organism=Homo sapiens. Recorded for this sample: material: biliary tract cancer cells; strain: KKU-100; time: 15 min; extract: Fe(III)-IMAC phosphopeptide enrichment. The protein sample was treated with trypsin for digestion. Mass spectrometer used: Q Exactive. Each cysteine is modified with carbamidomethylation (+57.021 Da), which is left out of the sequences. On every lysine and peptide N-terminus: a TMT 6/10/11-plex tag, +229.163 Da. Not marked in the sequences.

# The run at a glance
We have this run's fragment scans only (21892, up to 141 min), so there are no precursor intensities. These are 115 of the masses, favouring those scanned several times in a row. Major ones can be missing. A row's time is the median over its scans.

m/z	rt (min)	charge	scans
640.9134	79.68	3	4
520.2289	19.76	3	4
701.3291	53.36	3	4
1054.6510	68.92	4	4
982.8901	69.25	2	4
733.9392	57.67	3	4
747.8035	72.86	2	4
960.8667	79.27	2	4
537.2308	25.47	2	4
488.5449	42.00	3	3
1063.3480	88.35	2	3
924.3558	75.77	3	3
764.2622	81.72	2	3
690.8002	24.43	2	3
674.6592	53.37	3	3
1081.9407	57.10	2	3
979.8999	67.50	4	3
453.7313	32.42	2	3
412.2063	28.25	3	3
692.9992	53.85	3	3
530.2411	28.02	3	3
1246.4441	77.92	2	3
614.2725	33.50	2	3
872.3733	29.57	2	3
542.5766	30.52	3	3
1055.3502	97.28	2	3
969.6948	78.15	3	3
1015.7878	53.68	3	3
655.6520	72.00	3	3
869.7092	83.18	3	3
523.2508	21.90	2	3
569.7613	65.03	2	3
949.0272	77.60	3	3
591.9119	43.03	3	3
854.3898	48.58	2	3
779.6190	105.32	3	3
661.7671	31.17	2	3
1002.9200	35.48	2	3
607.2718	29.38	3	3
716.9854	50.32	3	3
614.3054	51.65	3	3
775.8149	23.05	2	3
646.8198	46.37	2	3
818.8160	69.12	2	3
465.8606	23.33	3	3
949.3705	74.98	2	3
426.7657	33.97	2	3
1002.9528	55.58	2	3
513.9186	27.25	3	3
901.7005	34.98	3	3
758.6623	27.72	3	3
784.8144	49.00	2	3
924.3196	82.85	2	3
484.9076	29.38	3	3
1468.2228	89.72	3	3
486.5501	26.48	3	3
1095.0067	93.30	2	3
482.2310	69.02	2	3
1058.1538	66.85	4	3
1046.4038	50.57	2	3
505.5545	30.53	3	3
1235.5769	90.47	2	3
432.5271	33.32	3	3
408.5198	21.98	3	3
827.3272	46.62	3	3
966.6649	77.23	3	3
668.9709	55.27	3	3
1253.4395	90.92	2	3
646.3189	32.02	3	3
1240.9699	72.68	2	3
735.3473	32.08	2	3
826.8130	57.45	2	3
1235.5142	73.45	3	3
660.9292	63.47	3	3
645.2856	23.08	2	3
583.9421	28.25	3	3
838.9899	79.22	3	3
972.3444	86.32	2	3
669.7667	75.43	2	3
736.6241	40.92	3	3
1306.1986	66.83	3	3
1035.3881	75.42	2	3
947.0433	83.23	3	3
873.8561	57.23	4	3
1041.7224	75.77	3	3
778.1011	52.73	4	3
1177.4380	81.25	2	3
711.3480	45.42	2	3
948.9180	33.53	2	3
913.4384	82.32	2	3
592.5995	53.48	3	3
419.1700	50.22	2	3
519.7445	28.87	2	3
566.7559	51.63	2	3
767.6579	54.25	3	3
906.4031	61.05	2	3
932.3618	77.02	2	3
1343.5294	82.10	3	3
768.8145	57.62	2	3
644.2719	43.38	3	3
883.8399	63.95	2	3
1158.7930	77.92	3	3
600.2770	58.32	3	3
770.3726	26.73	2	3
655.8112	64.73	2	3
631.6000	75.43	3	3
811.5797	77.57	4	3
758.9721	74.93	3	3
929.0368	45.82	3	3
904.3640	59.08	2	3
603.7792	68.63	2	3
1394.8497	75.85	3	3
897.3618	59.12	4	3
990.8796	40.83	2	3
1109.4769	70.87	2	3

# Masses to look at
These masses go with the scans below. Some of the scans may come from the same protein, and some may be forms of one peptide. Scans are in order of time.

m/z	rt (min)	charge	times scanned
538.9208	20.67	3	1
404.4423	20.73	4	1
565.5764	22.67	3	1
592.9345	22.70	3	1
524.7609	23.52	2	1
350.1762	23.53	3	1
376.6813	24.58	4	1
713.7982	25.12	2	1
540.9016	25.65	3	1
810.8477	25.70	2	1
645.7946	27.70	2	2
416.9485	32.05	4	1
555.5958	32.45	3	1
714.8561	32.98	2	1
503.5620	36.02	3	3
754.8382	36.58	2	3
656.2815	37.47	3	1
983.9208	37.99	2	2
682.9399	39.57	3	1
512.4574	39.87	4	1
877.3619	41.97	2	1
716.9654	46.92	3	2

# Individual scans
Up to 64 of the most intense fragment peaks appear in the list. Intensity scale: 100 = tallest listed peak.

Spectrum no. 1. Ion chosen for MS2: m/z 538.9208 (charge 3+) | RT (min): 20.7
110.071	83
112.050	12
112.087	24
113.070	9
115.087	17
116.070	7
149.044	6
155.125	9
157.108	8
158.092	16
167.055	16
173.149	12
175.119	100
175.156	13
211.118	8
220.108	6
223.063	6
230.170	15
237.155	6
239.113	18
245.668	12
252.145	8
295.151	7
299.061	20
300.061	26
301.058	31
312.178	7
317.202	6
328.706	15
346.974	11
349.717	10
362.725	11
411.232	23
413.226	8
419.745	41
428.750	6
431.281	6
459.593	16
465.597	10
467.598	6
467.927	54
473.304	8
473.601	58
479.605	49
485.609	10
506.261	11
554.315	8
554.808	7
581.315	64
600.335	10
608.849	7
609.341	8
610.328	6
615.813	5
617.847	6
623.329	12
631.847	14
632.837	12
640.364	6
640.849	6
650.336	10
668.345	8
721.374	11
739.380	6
Ion assignments:
175.119  y1 +R
312.178  y2 +H
413.226  y3 +T
581.315  y5 +PA
317.202  b1 +S
473.304  b2 +R
237.155  b2²⁺
157.108  y1-H2O
158.092  y1-NH3
295.151  y2-NH3
650.336  y6-H3PO4
721.374  y7-H3PO4
349.717  b4-H3PO4²⁺
506.261  precursor-H3PO4³⁺
110.071  Imm-H
112.087  Imm-R-NH3
230.170  intact tag
Sequence: SRS[Phospho]RAS[Phospho]PATHR, probability 0.98
Source protein: Serine/arginine repetitive matrix protein 2 (SRRM2, Q9UQ35)

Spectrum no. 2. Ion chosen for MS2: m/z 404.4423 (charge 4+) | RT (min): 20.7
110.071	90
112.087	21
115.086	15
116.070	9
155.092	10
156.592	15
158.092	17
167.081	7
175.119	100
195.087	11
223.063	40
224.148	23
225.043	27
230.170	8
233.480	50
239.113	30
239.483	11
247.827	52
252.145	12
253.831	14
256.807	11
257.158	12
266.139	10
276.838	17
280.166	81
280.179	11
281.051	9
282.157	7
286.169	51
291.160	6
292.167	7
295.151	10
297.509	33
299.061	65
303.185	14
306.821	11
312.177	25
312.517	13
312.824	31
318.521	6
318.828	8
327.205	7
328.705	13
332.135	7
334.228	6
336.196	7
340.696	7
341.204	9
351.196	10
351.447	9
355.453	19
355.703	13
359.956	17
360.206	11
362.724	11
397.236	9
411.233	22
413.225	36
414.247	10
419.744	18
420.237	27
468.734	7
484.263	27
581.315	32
Ion assignments:
175.119  y1 +R
312.177  y2 +H
156.592  y2²⁺
413.225  y3 +T
484.263  y4 +A
581.315  y5 +P
291.160  y5²⁺
266.139  b4³⁺
158.092  y1-NH3
295.151  y2-NH3
282.157  y5-H2O²⁺
468.734  b6-H3PO4²⁺
110.071  Imm-H
112.087  Imm-R-NH3
230.170  intact tag
Sequence: S[Phospho]RSRAS[Phospho]PATHR, probability 0.45 / SRS[Phospho]RAS[Phospho]PATHR, probability 0.25 / S[Phospho]RS[Phospho]RASPATHR, probability 0.25
Localization is not certain.
Source protein: Serine/arginine repetitive matrix protein 2 (SRRM2, Q9UQ35)

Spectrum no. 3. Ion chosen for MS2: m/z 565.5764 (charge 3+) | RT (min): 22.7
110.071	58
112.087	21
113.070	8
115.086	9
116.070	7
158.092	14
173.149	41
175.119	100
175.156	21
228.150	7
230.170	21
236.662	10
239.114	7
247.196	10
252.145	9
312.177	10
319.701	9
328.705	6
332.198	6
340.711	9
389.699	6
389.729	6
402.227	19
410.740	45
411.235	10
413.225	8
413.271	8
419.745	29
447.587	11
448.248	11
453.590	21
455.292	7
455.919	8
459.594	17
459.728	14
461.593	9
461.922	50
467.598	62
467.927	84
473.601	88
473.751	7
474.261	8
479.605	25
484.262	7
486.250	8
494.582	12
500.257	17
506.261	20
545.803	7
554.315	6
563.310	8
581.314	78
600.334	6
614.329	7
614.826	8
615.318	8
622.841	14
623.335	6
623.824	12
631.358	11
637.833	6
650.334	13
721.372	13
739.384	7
Ion assignments: none
Sequence: no peptide assigned

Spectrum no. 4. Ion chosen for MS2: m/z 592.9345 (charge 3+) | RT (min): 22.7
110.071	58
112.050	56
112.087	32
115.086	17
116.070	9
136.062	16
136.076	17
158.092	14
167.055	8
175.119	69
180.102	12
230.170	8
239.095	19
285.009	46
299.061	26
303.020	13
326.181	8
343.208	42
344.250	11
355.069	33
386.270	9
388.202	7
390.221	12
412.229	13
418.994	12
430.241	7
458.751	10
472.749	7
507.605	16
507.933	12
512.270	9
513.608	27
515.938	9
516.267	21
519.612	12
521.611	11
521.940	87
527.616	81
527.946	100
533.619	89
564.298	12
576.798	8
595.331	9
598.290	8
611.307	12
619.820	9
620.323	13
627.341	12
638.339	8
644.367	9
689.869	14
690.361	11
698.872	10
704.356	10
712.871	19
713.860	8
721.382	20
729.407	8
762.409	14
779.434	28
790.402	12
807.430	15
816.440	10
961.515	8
Ion assignments:
175.119  y1 +R
343.208  y3 +PA
386.270  b1 +R
644.367  b5
807.430  b6 +Y
472.749  b7²⁺ +H
158.092  y1-NH3
326.181  y3-NH3
412.229  y4-H3PO4
627.341  b5-NH3
790.402  b6-NH3
779.434  a6
110.071  Imm-H
112.087  Imm-R-NH3
136.076  Imm-Y
230.170  intact tag
Sequence: RGGSGYHS[Phospho]RS[Phospho]PAR, probability 0.99
Source protein: Serine/arginine repetitive matrix protein 2 (SRRM2, Q9UQ35)

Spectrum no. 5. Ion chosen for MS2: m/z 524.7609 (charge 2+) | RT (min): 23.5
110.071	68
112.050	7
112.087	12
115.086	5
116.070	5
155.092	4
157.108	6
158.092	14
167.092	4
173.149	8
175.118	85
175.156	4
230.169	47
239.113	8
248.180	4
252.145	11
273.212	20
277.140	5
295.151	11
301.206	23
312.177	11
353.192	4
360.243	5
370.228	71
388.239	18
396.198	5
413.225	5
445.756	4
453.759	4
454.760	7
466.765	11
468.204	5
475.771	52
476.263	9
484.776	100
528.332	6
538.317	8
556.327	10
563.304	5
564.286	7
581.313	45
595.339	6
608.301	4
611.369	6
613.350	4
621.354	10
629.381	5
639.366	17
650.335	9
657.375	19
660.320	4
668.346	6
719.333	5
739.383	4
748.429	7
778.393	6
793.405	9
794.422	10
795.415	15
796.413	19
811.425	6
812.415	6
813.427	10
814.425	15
Compared with scan 1, the neutral mass is about 566.23 Da lighter. Recurring here: that scan's y1, y2, y3 and y5.
Ion assignments:
175.118  y1 +R
312.177  y2 +H
413.225  y3 +T
581.313  y5 +PA
301.206  b1 +A
468.204  b2 +S[Phospho]
157.108  y1-H2O
158.092  y1-NH3
295.151  y2-NH3
396.198  y3-NH3
563.304  y5-H2O
564.286  y5-NH3
650.335  y6-H3PO4
370.228  b2-H3PO4
538.317  b4-H3PO4
639.366  b5-H3PO4
719.333  b5-H2O
273.212  a1
475.771  precursor-H3PO4²⁺
239.113  int. TH
110.071  Imm-H
112.087  Imm-R-NH3
230.169  intact tag
Sequence: AS[Phospho]PATHR, probability 0.99
Source protein: Serine/arginine repetitive matrix protein 2 (SRRM2, Q9UQ35)

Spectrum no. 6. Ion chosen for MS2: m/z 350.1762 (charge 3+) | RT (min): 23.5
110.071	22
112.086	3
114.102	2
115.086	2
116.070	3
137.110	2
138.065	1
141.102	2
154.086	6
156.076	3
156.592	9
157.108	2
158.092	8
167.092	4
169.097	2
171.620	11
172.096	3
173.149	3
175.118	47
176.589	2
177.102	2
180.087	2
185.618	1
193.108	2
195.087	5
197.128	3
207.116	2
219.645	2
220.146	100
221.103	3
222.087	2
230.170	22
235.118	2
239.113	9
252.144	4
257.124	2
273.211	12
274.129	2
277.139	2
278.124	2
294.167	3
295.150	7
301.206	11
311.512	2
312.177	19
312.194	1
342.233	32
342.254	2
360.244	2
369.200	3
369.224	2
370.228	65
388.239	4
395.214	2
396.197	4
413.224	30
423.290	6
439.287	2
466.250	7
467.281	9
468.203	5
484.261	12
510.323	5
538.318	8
The same neutral mass as scan 5, at another charge and at about the same time. The peaks in common include scan 5's b1, b2, y1, y2 and y3.
Ion assignments:
175.118  y1 +R
312.177  y2 +H
156.592  y2²⁺
413.224  y3 +T
207.116  y3²⁺
484.261  y4 +A
301.206  b1 +A
468.203  b2 +S[Phospho]
157.108  y1-H2O
158.092  y1-NH3
294.167  y2-H2O
295.150  y2-NH3
395.214  y3-H2O
396.197  y3-NH3
466.250  y4-H2O
370.228  b2-H3PO4
467.281  b3-H3PO4
538.318  b4-H3PO4
273.211  a1
141.102  int. PA-CO
169.097  int. PA
221.103  int. TH-H2O
239.113  int. TH
110.071  Imm-H
112.086  Imm-R-NH3
230.170  intact tag
Sequence: AS[Phospho]PATHR, probability 0.99
Source protein: Serine/arginine repetitive matrix protein 2 (SRRM2, Q9UQ35)

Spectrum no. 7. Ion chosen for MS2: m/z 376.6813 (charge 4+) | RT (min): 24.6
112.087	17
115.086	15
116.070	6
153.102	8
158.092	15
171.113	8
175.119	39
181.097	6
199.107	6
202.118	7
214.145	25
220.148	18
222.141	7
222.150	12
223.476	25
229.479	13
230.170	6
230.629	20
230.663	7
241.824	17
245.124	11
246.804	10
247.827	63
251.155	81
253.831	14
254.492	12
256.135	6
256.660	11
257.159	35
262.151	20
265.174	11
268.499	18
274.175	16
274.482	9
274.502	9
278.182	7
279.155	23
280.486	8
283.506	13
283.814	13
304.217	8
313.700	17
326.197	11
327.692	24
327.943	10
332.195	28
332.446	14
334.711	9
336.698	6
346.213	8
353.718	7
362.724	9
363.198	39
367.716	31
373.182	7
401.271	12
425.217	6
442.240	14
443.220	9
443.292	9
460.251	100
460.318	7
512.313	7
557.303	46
Ion assignments:
175.119  y1 +R
262.151  y2 +S
363.198  y3 +T
460.251  y4 +P
230.629  y4²⁺
557.303  y5 +P
279.155  y5²⁺
443.292  b2 +GR
222.150  b2²⁺
256.135  b4³⁺ +S[Phospho]R
158.092  y1-NH3
245.124  y2-NH3
442.240  y4-H2O
443.220  y4-NH3
512.313  b3-H3PO4
256.660  b3-H3PO4²⁺
334.711  b4-H3PO4²⁺
425.217  b5-H3PO4²⁺
112.087  Imm-R-NH3
230.170  intact tag
Sequence: GRS[Phospho]RT[Phospho]PPTSR, probability 0.99
Source protein: Serine/arginine repetitive matrix protein 2 (SRRM2, Q9UQ35)

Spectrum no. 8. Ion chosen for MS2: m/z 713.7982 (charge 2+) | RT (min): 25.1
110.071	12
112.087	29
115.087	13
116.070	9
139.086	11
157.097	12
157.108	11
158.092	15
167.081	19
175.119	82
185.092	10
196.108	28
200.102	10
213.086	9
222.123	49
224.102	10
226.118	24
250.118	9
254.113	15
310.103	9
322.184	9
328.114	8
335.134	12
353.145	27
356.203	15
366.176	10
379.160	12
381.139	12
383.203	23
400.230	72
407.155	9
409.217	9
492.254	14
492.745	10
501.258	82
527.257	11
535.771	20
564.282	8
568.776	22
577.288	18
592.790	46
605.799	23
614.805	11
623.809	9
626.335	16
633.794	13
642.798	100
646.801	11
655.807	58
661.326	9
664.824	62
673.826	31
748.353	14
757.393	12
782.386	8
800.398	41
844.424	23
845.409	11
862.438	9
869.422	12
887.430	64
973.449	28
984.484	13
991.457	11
Ion assignments: none
Sequence: unknown

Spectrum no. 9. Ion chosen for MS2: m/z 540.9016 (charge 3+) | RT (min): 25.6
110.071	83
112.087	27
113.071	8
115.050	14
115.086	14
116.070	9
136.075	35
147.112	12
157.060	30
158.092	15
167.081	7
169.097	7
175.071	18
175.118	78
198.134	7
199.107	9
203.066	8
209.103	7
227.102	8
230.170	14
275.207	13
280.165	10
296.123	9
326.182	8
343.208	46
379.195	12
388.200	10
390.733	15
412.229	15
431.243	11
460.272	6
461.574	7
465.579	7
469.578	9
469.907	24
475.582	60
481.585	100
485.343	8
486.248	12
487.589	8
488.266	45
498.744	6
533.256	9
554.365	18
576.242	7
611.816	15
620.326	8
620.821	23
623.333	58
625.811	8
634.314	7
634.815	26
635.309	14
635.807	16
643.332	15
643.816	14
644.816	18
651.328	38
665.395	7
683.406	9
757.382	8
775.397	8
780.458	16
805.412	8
Compared with scan 4, the neutral mass is about 156.10 Da lighter. The peaks in common include scan 4's y1 and y3. Moved by the same mass: that scan's b5 to 488.266 (b4 here), b6 to 651.328 (b5 here).
Ion assignments:
175.118  y1 +R
343.208  y3 +PA
431.243  b3 +GGS
488.266  b4 +G
651.328  b5 +Y
158.092  y1-NH3
326.182  y3-NH3
412.229  y4-H3PO4
460.272  a4
623.333  a5
110.071  Imm-H
112.087  Imm-R-NH3
136.075  Imm-Y
230.170  intact tag
Sequence: GGSGYHS[Phospho]RS[Phospho]PAR, probability 0.98
Source protein: Serine/arginine repetitive matrix protein 2 (SRRM2, Q9UQ35)

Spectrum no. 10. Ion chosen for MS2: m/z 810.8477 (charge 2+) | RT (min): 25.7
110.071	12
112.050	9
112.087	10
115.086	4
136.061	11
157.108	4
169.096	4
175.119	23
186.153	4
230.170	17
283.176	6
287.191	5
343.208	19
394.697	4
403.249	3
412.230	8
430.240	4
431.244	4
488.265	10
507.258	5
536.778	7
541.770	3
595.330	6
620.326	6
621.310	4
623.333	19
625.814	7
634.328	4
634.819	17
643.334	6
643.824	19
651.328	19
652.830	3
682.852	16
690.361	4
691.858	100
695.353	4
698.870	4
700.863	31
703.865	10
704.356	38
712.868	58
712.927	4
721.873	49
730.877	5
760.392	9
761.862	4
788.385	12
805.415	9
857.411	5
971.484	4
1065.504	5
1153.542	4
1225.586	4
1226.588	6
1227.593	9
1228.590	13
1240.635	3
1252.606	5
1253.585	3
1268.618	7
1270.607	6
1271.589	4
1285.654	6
The same neutral mass as scan 9, in a different charge state and at about the same time. Shared peaks include that scan's b3, b4, b5, y1 and y3.
Ion assignments:
175.119  y1 +R
343.208  y3 +PA
287.191  b1 +G
431.244  b3 +GS
488.265  b4 +G
651.328  b5 +Y
788.385  b6 +H
394.697  b6²⁺
157.108  y1-H2O
412.230  y4-H3PO4
857.411  b7-H3PO4
507.258  b8-H3PO4²⁺
403.249  a3
623.333  a5
760.392  a6
761.862  precursor-H3PO4²⁺
110.071  Imm-H
112.087  Imm-R-NH3
230.170  intact tag
Sequence: GGSGYHS[Phospho]RS[Phospho]PAR, probability 0.99
Source protein: Serine/arginine repetitive matrix protein 2 (SRRM2, Q9UQ35)

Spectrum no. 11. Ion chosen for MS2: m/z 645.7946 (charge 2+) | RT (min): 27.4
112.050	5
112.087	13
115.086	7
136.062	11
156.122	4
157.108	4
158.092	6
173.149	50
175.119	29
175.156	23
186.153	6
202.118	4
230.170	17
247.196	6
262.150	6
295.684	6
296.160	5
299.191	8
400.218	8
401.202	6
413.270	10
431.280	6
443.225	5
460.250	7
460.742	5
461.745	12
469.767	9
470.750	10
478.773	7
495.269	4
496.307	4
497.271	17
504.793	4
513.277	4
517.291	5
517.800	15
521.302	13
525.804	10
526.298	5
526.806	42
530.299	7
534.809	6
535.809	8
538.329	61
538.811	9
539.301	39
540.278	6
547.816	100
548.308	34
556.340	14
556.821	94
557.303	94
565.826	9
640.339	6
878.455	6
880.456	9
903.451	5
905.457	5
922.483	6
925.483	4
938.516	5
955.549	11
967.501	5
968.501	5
Against scan 7, this peptide measures about 213.12 Da lighter. Recurring here: that scan's y1, y2, y4 and y5.
Ion assignments:
175.119  y1 +R
262.150  y2 +S
460.250  y4 +PT
557.303  y5 +P
157.108  y1-H2O
158.092  y1-NH3
443.225  y4-NH3
539.301  y5-H2O
540.278  y5-NH3
640.339  y6-H3PO4
296.160  int. PPT
112.087  Imm-R-NH3
230.170  intact tag
Sequence: S[Phospho]RT[Phospho]PPTSR, probability 0.99
Source protein: Serine/arginine repetitive matrix protein 2 (SRRM2, Q9UQ35)

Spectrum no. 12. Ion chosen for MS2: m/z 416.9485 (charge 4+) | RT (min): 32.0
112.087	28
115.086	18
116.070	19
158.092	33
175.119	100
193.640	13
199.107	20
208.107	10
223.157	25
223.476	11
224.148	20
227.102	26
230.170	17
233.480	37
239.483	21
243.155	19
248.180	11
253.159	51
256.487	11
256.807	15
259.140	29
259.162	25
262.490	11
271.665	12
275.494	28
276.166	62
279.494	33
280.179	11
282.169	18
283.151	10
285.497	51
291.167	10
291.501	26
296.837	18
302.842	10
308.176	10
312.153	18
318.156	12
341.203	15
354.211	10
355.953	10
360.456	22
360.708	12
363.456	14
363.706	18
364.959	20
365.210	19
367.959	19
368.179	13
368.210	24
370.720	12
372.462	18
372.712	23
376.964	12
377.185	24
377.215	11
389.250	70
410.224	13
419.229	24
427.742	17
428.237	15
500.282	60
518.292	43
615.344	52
Ion assignments:
175.119  y1 +R
276.166  y2 +T
389.250  y3 +L
518.292  y4 +E
615.344  y5 +P
308.176  y5²⁺
193.640  b1²⁺ +R
158.092  y1-NH3
259.140  y2-NH3
500.282  y4-H2O
271.665  b3-H3PO4²⁺
112.087  Imm-R-NH3
230.170  intact tag
Sequence: RSS[Phospho]RSS[Phospho]PELTR, probability 0.40 / RS[Phospho]SRSS[Phospho]PELTR, probability 0.30 / RSSRS[Phospho]S[Phospho]PELTR, probability 0.10 / RSS[Phospho]RS[Phospho]SPELTR, probability 0.05
Localization is not certain.
Source protein: Serine/arginine repetitive matrix protein 2 (SRRM2, Q9UQ35)

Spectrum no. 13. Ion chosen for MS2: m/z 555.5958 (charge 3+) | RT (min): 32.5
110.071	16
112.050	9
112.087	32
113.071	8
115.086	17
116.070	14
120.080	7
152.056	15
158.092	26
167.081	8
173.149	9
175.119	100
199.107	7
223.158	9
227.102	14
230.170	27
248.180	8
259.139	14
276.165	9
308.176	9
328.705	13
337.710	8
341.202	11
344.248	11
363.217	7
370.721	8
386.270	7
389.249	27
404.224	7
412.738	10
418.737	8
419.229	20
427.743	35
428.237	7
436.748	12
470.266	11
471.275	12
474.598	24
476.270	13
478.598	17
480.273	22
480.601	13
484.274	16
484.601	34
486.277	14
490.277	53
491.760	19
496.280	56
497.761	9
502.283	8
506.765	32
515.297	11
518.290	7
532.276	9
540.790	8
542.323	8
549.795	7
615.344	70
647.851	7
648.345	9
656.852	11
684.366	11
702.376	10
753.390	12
Ion assignments:
175.119  y1 +R
276.165  y2 +T
389.249  y3 +L
518.290  y4 +E
615.344  y5 +P
308.176  y5²⁺
386.270  b1 +R
158.092  y1-NH3
259.139  y2-NH3
684.366  y6-H3PO4
542.323  b3-H2O
112.087  Imm-R-NH3
230.170  intact tag
Sequence: RSSRS[Phospho]S[Phospho]PELTR, probability 0.25 / RSS[Phospho]RS[Phospho]SPELTR, probability 0.20 / RS[Phospho]SRS[Phospho]SPELTR, probability 0.20 / RSS[Phospho]RSS[Phospho]PELTR, probability 0.15
Localization is not certain.
Source protein: Serine/arginine repetitive matrix protein 2 (SRRM2, Q9UQ35)

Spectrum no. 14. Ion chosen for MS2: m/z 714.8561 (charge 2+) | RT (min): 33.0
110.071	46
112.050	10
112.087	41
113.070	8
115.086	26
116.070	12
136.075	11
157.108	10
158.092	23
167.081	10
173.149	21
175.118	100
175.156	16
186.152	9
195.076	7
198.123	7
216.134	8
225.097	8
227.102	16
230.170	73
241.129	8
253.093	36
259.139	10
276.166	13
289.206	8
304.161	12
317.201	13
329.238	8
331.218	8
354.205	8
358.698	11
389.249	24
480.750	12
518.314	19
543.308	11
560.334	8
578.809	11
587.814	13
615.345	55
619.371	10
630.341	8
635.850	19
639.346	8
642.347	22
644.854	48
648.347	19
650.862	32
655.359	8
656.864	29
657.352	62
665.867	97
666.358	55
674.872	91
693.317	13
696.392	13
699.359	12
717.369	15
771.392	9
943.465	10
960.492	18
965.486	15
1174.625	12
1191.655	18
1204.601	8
Ion assignments:
175.118  y1 +R
276.166  y2 +T
389.249  y3 +L
615.345  y5 +PE
317.201  b1 +S
560.334  b3 +SR
157.108  y1-H2O
158.092  y1-NH3
259.139  y2-NH3
771.392  y7-H3PO4
543.308  b3-NH3
630.341  b4-NH3
358.698  b5-H3PO4²⁺
578.809  b9-H3PO4²⁺
289.206  a1
665.867  precursor-H3PO4²⁺
112.087  Imm-R-NH3
230.170  intact tag
Sequence: SSRSS[Phospho]PELTR, probability 0.95
Source protein: Serine/arginine repetitive matrix protein 2 (SRRM2, Q9UQ35)

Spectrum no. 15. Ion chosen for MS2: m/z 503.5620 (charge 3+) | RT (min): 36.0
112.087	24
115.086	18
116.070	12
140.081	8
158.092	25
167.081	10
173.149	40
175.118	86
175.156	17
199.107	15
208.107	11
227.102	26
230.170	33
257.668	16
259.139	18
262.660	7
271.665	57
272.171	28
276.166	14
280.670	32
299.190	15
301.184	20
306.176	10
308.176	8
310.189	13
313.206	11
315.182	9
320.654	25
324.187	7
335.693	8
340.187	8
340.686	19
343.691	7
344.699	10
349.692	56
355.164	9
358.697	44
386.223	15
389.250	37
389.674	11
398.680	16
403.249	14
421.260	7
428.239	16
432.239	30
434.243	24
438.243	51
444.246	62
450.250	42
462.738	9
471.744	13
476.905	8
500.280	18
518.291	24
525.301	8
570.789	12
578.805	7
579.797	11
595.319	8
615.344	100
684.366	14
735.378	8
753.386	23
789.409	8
Against scan 14, the neutral mass is about 79.97 Da heavier. Recurring here: scan 14's y1, y2, y3 and y5.
Ion assignments:
175.118  y1 +R
276.166  y2 +T
389.250  y3 +L
518.291  y4 +E
615.344  y5 +P
308.176  y5²⁺
320.654  b3²⁺ +S[Phospho]SR
158.092  y1-NH3
259.139  y2-NH3
500.280  y4-H2O
684.366  y6-H3PO4
386.223  b2-H3PO4
271.665  b3-H3PO4²⁺
315.182  b4-H3PO4²⁺
355.164  b4-H2O²⁺
398.680  b5-H3PO4²⁺
340.187  int. PEL
112.087  Imm-R-NH3
230.170  intact tag
Sequence: S[Phospho]SRSS[Phospho]PELTR, probability 0.60 / SS[Phospho]RSS[Phospho]PELTR, probability 0.25 / S[Phospho]SRS[Phospho]SPELTR, probability 0.05
Localization is not certain.
Source protein: Serine/arginine repetitive matrix protein 2 (SRRM2, Q9UQ35)

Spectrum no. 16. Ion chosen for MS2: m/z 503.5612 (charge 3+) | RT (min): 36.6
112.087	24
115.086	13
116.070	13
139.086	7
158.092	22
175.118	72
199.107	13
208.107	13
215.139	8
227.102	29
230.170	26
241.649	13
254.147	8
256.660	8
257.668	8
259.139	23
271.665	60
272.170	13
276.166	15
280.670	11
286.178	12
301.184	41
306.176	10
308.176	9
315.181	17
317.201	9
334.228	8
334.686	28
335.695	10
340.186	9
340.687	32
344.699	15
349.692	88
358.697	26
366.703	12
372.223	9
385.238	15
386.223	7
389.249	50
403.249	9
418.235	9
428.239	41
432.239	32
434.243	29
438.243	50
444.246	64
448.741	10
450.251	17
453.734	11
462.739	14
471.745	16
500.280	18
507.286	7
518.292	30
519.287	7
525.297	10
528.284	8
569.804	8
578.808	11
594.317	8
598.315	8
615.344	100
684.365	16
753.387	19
Compared with scan 14, the neutral mass is about 79.96 Da heavier. Shared peaks include scan 14's b1, y1, y2, y3 and y5.
Ion assignments:
175.118  y1 +R
276.166  y2 +T
389.249  y3 +L
518.292  y4 +E
615.344  y5 +P
308.176  y5²⁺
317.201  b1 +S
158.092  y1-NH3
259.139  y2-NH3
372.223  y3-NH3
500.280  y4-H2O
598.315  y5-NH3
684.365  y6-H3PO4
386.223  b2-H3PO4
271.665  b3-H3PO4²⁺
315.181  b4-H3PO4²⁺
340.186  int. PEL
112.087  Imm-R-NH3
230.170  intact tag
Sequence: SS[Phospho]RSS[Phospho]PELTR, probability 0.55 / SSRS[Phospho]S[Phospho]PELTR, probability 0.40
Localization is not certain.
Source protein: Serine/arginine repetitive matrix protein 2 (SRRM2, Q9UQ35)

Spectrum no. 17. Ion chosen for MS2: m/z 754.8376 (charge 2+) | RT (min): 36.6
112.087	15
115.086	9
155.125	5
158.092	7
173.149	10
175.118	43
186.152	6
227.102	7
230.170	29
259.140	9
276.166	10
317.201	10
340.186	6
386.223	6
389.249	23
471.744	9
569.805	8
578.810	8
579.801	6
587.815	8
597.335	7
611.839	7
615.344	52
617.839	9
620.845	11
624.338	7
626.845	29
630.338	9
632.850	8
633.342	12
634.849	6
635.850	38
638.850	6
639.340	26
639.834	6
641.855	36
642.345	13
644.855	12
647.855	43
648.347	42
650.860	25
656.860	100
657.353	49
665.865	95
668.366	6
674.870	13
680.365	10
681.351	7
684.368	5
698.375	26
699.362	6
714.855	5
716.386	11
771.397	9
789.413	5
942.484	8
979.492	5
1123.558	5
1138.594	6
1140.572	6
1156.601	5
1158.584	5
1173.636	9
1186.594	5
Relative to scan 14, this peptide measures about 79.96 Da heavier. Shared peaks include scan 14's b1, y1, y2, y3 and y5.
Ion assignments:
175.118  y1 +R
276.166  y2 +T
389.249  y3 +L
615.344  y5 +PE
317.201  b1 +S
158.092  y1-NH3
259.140  y2-NH3
597.335  y5-H2O
684.368  y6-H3PO4
771.397  y7-H3PO4
386.223  b2-H3PO4
112.087  Imm-R-NH3
230.170  intact tag
Sequence: SS[Phospho]RSS[Phospho]PELTR, probability 0.85 / S[Phospho]SRSS[Phospho]PELTR, probability 0.05 / SSRS[Phospho]S[Phospho]PELTR, probability 0.05
Localization is not certain.
Source protein: Serine/arginine repetitive matrix protein 2 (SRRM2, Q9UQ35)

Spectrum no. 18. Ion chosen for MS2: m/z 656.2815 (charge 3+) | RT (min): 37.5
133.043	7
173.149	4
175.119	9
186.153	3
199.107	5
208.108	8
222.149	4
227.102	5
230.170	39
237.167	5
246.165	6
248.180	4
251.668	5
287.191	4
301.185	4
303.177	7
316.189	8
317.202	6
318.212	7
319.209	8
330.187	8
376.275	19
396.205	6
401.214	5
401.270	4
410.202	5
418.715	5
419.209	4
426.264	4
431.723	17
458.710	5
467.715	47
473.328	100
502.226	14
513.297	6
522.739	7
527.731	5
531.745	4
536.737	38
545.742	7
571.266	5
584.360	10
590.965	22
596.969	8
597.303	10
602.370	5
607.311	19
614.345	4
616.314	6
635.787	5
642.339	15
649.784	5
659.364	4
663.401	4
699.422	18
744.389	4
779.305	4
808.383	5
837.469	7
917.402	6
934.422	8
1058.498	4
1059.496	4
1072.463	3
Ion assignments:
376.275  y1 +K
473.328  y2 +P
237.167  y2²⁺
602.370  y3 +E
699.422  y4 +P
287.191  b1 +G
222.149  b2²⁺ +R
659.364  b4 +SE
330.187  b4²⁺
410.202  b5²⁺ +C
934.422  b6 +D
467.715  b6²⁺
584.360  y3-H2O
426.264  b2-NH3
513.297  b3-NH3
642.339  b4-NH3
917.402  b6-NH3
458.710  b6-H2O²⁺
502.226  b7-H3PO4²⁺
199.107  int. PE-CO
227.102  int. PE
133.043  Imm-C(cam)
230.170  intact tag
Sequence: GRSECDS[Phospho]S[Phospho]PEPK, probability 0.99
Source protein: Serine/arginine repetitive matrix protein 2 (SRRM2, Q9UQ35)

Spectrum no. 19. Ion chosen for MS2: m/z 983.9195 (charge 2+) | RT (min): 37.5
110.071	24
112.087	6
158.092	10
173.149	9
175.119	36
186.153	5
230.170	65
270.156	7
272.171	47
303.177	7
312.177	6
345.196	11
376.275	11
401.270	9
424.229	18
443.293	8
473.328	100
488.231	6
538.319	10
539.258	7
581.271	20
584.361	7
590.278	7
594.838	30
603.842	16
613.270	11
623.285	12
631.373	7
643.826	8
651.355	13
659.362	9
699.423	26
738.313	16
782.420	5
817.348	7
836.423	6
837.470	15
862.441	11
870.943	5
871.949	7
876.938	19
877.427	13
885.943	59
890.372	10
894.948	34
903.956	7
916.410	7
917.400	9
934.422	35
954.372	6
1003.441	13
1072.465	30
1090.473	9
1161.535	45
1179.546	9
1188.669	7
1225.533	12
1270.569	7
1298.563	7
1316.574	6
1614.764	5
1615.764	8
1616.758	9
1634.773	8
The same neutral mass as scan 18, at another charge and at about the same time. The peaks in common include scan 18's b4, b6, y1, y2 and y4.
Ion assignments:
376.275  y1 +K
473.328  y2 +P
699.423  y4 +PE
443.293  b2 +GR
659.362  b4 +SE
934.422  b6 +CD
584.361  y3-H2O
916.410  b6-H2O
917.400  b6-NH3
1003.441  b7-H3PO4
631.373  a4
112.087  Imm-R-NH3
230.170  intact tag
Sequence: GRSECDS[Phospho]S[Phospho]PEPK, probability 0.99
Source protein: Serine/arginine repetitive matrix protein 2 (SRRM2, Q9UQ35)

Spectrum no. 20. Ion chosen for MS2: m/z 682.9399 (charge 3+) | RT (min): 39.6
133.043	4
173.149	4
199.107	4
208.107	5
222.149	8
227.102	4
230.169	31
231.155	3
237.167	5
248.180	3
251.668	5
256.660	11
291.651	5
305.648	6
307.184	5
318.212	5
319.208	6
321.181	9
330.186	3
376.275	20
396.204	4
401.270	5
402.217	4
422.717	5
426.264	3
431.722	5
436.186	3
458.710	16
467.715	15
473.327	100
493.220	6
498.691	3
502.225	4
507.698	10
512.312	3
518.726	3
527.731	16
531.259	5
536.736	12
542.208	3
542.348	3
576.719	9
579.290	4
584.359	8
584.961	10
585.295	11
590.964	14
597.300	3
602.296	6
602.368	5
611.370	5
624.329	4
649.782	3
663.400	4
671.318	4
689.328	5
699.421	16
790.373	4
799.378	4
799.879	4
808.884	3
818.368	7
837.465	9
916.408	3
Against scan 19, the neutral mass is about 79.97 Da heavier. The peaks in common include scan 19's y1, y2 and y4.
Ion assignments:
376.275  y1 +K
473.327  y2 +P
237.167  y2²⁺
602.368  y3 +E
699.421  y4 +P
222.149  b2²⁺ +GR
305.648  b3²⁺ +S[Phospho]
507.698  b6²⁺ +ECD
584.359  y3-H2O
426.264  b2-NH3
512.312  b3-H3PO4
256.660  b3-H3PO4²⁺
321.181  b4-H3PO4²⁺
916.408  b6-H3PO4
458.710  b6-H3PO4²⁺
498.691  b6-H2O²⁺
542.208  b7-H3PO4²⁺
199.107  int. PE-CO
227.102  int. PE
133.043  Imm-C(cam)
230.169  intact tag
Sequence: GRS[Phospho]ECDS[Phospho]S[Phospho]PEPK, probability 0.99
Source protein: Serine/arginine repetitive matrix protein 2 (SRRM2, Q9UQ35)

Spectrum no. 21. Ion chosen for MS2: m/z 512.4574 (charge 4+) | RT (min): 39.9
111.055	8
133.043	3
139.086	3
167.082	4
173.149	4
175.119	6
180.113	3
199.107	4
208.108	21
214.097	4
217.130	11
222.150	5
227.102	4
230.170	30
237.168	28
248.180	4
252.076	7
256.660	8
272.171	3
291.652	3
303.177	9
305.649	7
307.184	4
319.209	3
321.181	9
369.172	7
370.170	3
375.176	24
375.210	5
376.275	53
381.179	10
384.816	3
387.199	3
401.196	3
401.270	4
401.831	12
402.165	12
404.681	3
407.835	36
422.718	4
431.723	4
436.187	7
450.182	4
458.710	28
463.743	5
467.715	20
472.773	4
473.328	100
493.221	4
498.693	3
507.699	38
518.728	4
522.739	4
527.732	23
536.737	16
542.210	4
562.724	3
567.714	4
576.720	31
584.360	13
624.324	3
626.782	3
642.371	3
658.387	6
The same neutral mass as scan 20, at another charge and at about the same time. Recurring here: that scan's b2²⁺, b3²⁺, b6²⁺, y1, y2 and y2²⁺.
Ion assignments:
376.275  y1 +K
473.328  y2 +P
237.168  y2²⁺
222.150  b2²⁺ +GR
305.649  b3²⁺ +S[Phospho]
370.170  b4²⁺ +E
450.182  b5²⁺ +C
507.699  b6²⁺ +D
584.360  y3-H2O
256.660  b3-H3PO4²⁺
321.181  b4-H3PO4²⁺
401.196  b5-H3PO4²⁺
458.710  b6-H3PO4²⁺
498.693  b6-H2O²⁺
542.210  b7-H3PO4²⁺
199.107  int. PE-CO
227.102  int. PE
133.043  Imm-C(cam)
230.170  intact tag
Sequence: GRS[Phospho]ECDS[Phospho]S[Phospho]PEPK, probability 0.99
Source protein: Serine/arginine repetitive matrix protein 2 (SRRM2, Q9UQ35)

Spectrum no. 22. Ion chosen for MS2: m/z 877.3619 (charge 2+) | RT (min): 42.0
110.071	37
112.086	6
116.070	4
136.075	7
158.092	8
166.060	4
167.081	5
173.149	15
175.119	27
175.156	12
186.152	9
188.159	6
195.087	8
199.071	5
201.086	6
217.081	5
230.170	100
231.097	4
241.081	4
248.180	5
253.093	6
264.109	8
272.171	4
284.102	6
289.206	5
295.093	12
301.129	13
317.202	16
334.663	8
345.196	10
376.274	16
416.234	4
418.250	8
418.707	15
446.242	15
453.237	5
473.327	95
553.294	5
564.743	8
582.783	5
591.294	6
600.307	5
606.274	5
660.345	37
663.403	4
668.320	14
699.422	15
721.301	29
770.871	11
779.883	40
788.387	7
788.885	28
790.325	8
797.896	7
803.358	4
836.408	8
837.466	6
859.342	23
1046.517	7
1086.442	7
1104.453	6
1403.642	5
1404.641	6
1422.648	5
Compared with scan 18, this peptide measures about 213.11 Da lighter. Shared peaks include that scan's y1, y2 and y4. Moved by the same mass: that scan's b4 to 446.242 (b2 here), b6 to 721.301 (b4 here).
Ion assignments:
376.274  y1 +K
473.327  y2 +P
699.422  y4 +PE
317.202  b1 +S
446.242  b2 +E
606.274  b3 +C
721.301  b4 +D
790.325  b5-H3PO4
289.206  a1
418.250  a2
230.170  intact tag
Sequence: SECDS[Phospho]S[Phospho]PEPK, probability 0.99
Source protein: Serine/arginine repetitive matrix protein 2 (SRRM2, Q9UQ35)

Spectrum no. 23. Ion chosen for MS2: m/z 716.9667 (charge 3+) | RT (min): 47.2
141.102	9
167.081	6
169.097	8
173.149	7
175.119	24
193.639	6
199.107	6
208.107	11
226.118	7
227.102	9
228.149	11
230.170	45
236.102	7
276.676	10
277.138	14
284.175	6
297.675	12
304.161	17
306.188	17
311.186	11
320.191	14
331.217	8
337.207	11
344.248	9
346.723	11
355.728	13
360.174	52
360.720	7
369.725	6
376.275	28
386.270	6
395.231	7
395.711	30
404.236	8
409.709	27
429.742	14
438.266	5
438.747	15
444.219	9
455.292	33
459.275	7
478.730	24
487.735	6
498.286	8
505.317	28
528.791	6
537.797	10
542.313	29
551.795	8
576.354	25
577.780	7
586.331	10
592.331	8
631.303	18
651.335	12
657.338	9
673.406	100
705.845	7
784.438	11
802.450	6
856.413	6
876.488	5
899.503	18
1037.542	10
Ion assignments:
376.275  y1 +K
505.317  y2 +E
576.354  y3 +A
673.406  y4 +P
337.207  y4²⁺
802.450  y5 +E
899.503  y6 +P
386.270  b1 +R
193.639  b1²⁺
277.138  b2²⁺ +S[Phospho]
784.438  y5-H2O
455.292  b2-H3PO4
228.149  b2-H3PO4²⁺
276.676  b3-H3PO4²⁺
360.174  b4-H3PO4²⁺
409.709  b5-H3PO4²⁺
141.102  int. PA-CO
169.097  int. PA
199.107  int. PE-CO
227.102  int. PE
230.170  intact tag
Sequence: RS[Phospho]PS[Phospho]VS[Phospho]S[Phospho]PEPAEK, probability 0.99
Source protein: Serine/arginine repetitive matrix protein 2 (SRRM2, Q9UQ35)

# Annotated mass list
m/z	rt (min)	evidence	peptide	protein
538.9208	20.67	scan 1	SRS[Phospho]RAS[Phospho]PATHR	SRRM2
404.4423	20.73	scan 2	S[Phospho]RSRAS[Phospho]PATHR (site uncertain)	SRRM2
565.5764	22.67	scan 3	unknown	-
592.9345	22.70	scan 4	RGGSGYHS[Phospho]RS[Phospho]PAR	SRRM2
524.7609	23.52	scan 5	AS[Phospho]PATHR	SRRM2
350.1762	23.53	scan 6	AS[Phospho]PATHR	SRRM2
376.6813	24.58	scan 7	GRS[Phospho]RT[Phospho]PPTSR	SRRM2
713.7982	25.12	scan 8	unknown	-
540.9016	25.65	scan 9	GGSGYHS[Phospho]RS[Phospho]PAR	SRRM2
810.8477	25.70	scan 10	GGSGYHS[Phospho]RS[Phospho]PAR	SRRM2
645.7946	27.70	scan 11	S[Phospho]RT[Phospho]PPTSR	SRRM2
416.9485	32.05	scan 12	RSS[Phospho]RSS[Phospho]PELTR (site uncertain)	SRRM2
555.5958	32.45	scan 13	RSSRS[Phospho]S[Phospho]PELTR (site uncertain)	SRRM2
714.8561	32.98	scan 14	SSRSS[Phospho]PELTR	SRRM2
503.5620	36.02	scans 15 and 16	S[Phospho]SRSS[Phospho]PELTR (site uncertain)	SRRM2
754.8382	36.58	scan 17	SS[Phospho]RSS[Phospho]PELTR (site uncertain)	SRRM2
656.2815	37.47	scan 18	GRSECDS[Phospho]S[Phospho]PEPK	SRRM2
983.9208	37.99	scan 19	GRSECDS[Phospho]S[Phospho]PEPK	SRRM2
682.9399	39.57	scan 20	GRS[Phospho]ECDS[Phospho]S[Phospho]PEPK	SRRM2
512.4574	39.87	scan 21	GRS[Phospho]ECDS[Phospho]S[Phospho]PEPK	SRRM2
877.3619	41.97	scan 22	SECDS[Phospho]S[Phospho]PEPK	SRRM2
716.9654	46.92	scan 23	RS[Phospho]PS[Phospho]VS[Phospho]S[Phospho]PEPAEK	SRRM2

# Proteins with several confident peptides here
- Scans 1, 2, 4, 5, 6, 7, 9, 10, 11, 12, 13, 14, 15, 16, 17, 18, 19, 20, 21, 22 and 23: 11 peptides of Serine/arginine repetitive matrix protein 2 (SRRM2, Q9UQ35). These scans cover residues 1476-1487, 1689-1699, 1726-1738, 1815-1827, 1840-1849 and 1864-1874 of its 2752 residues.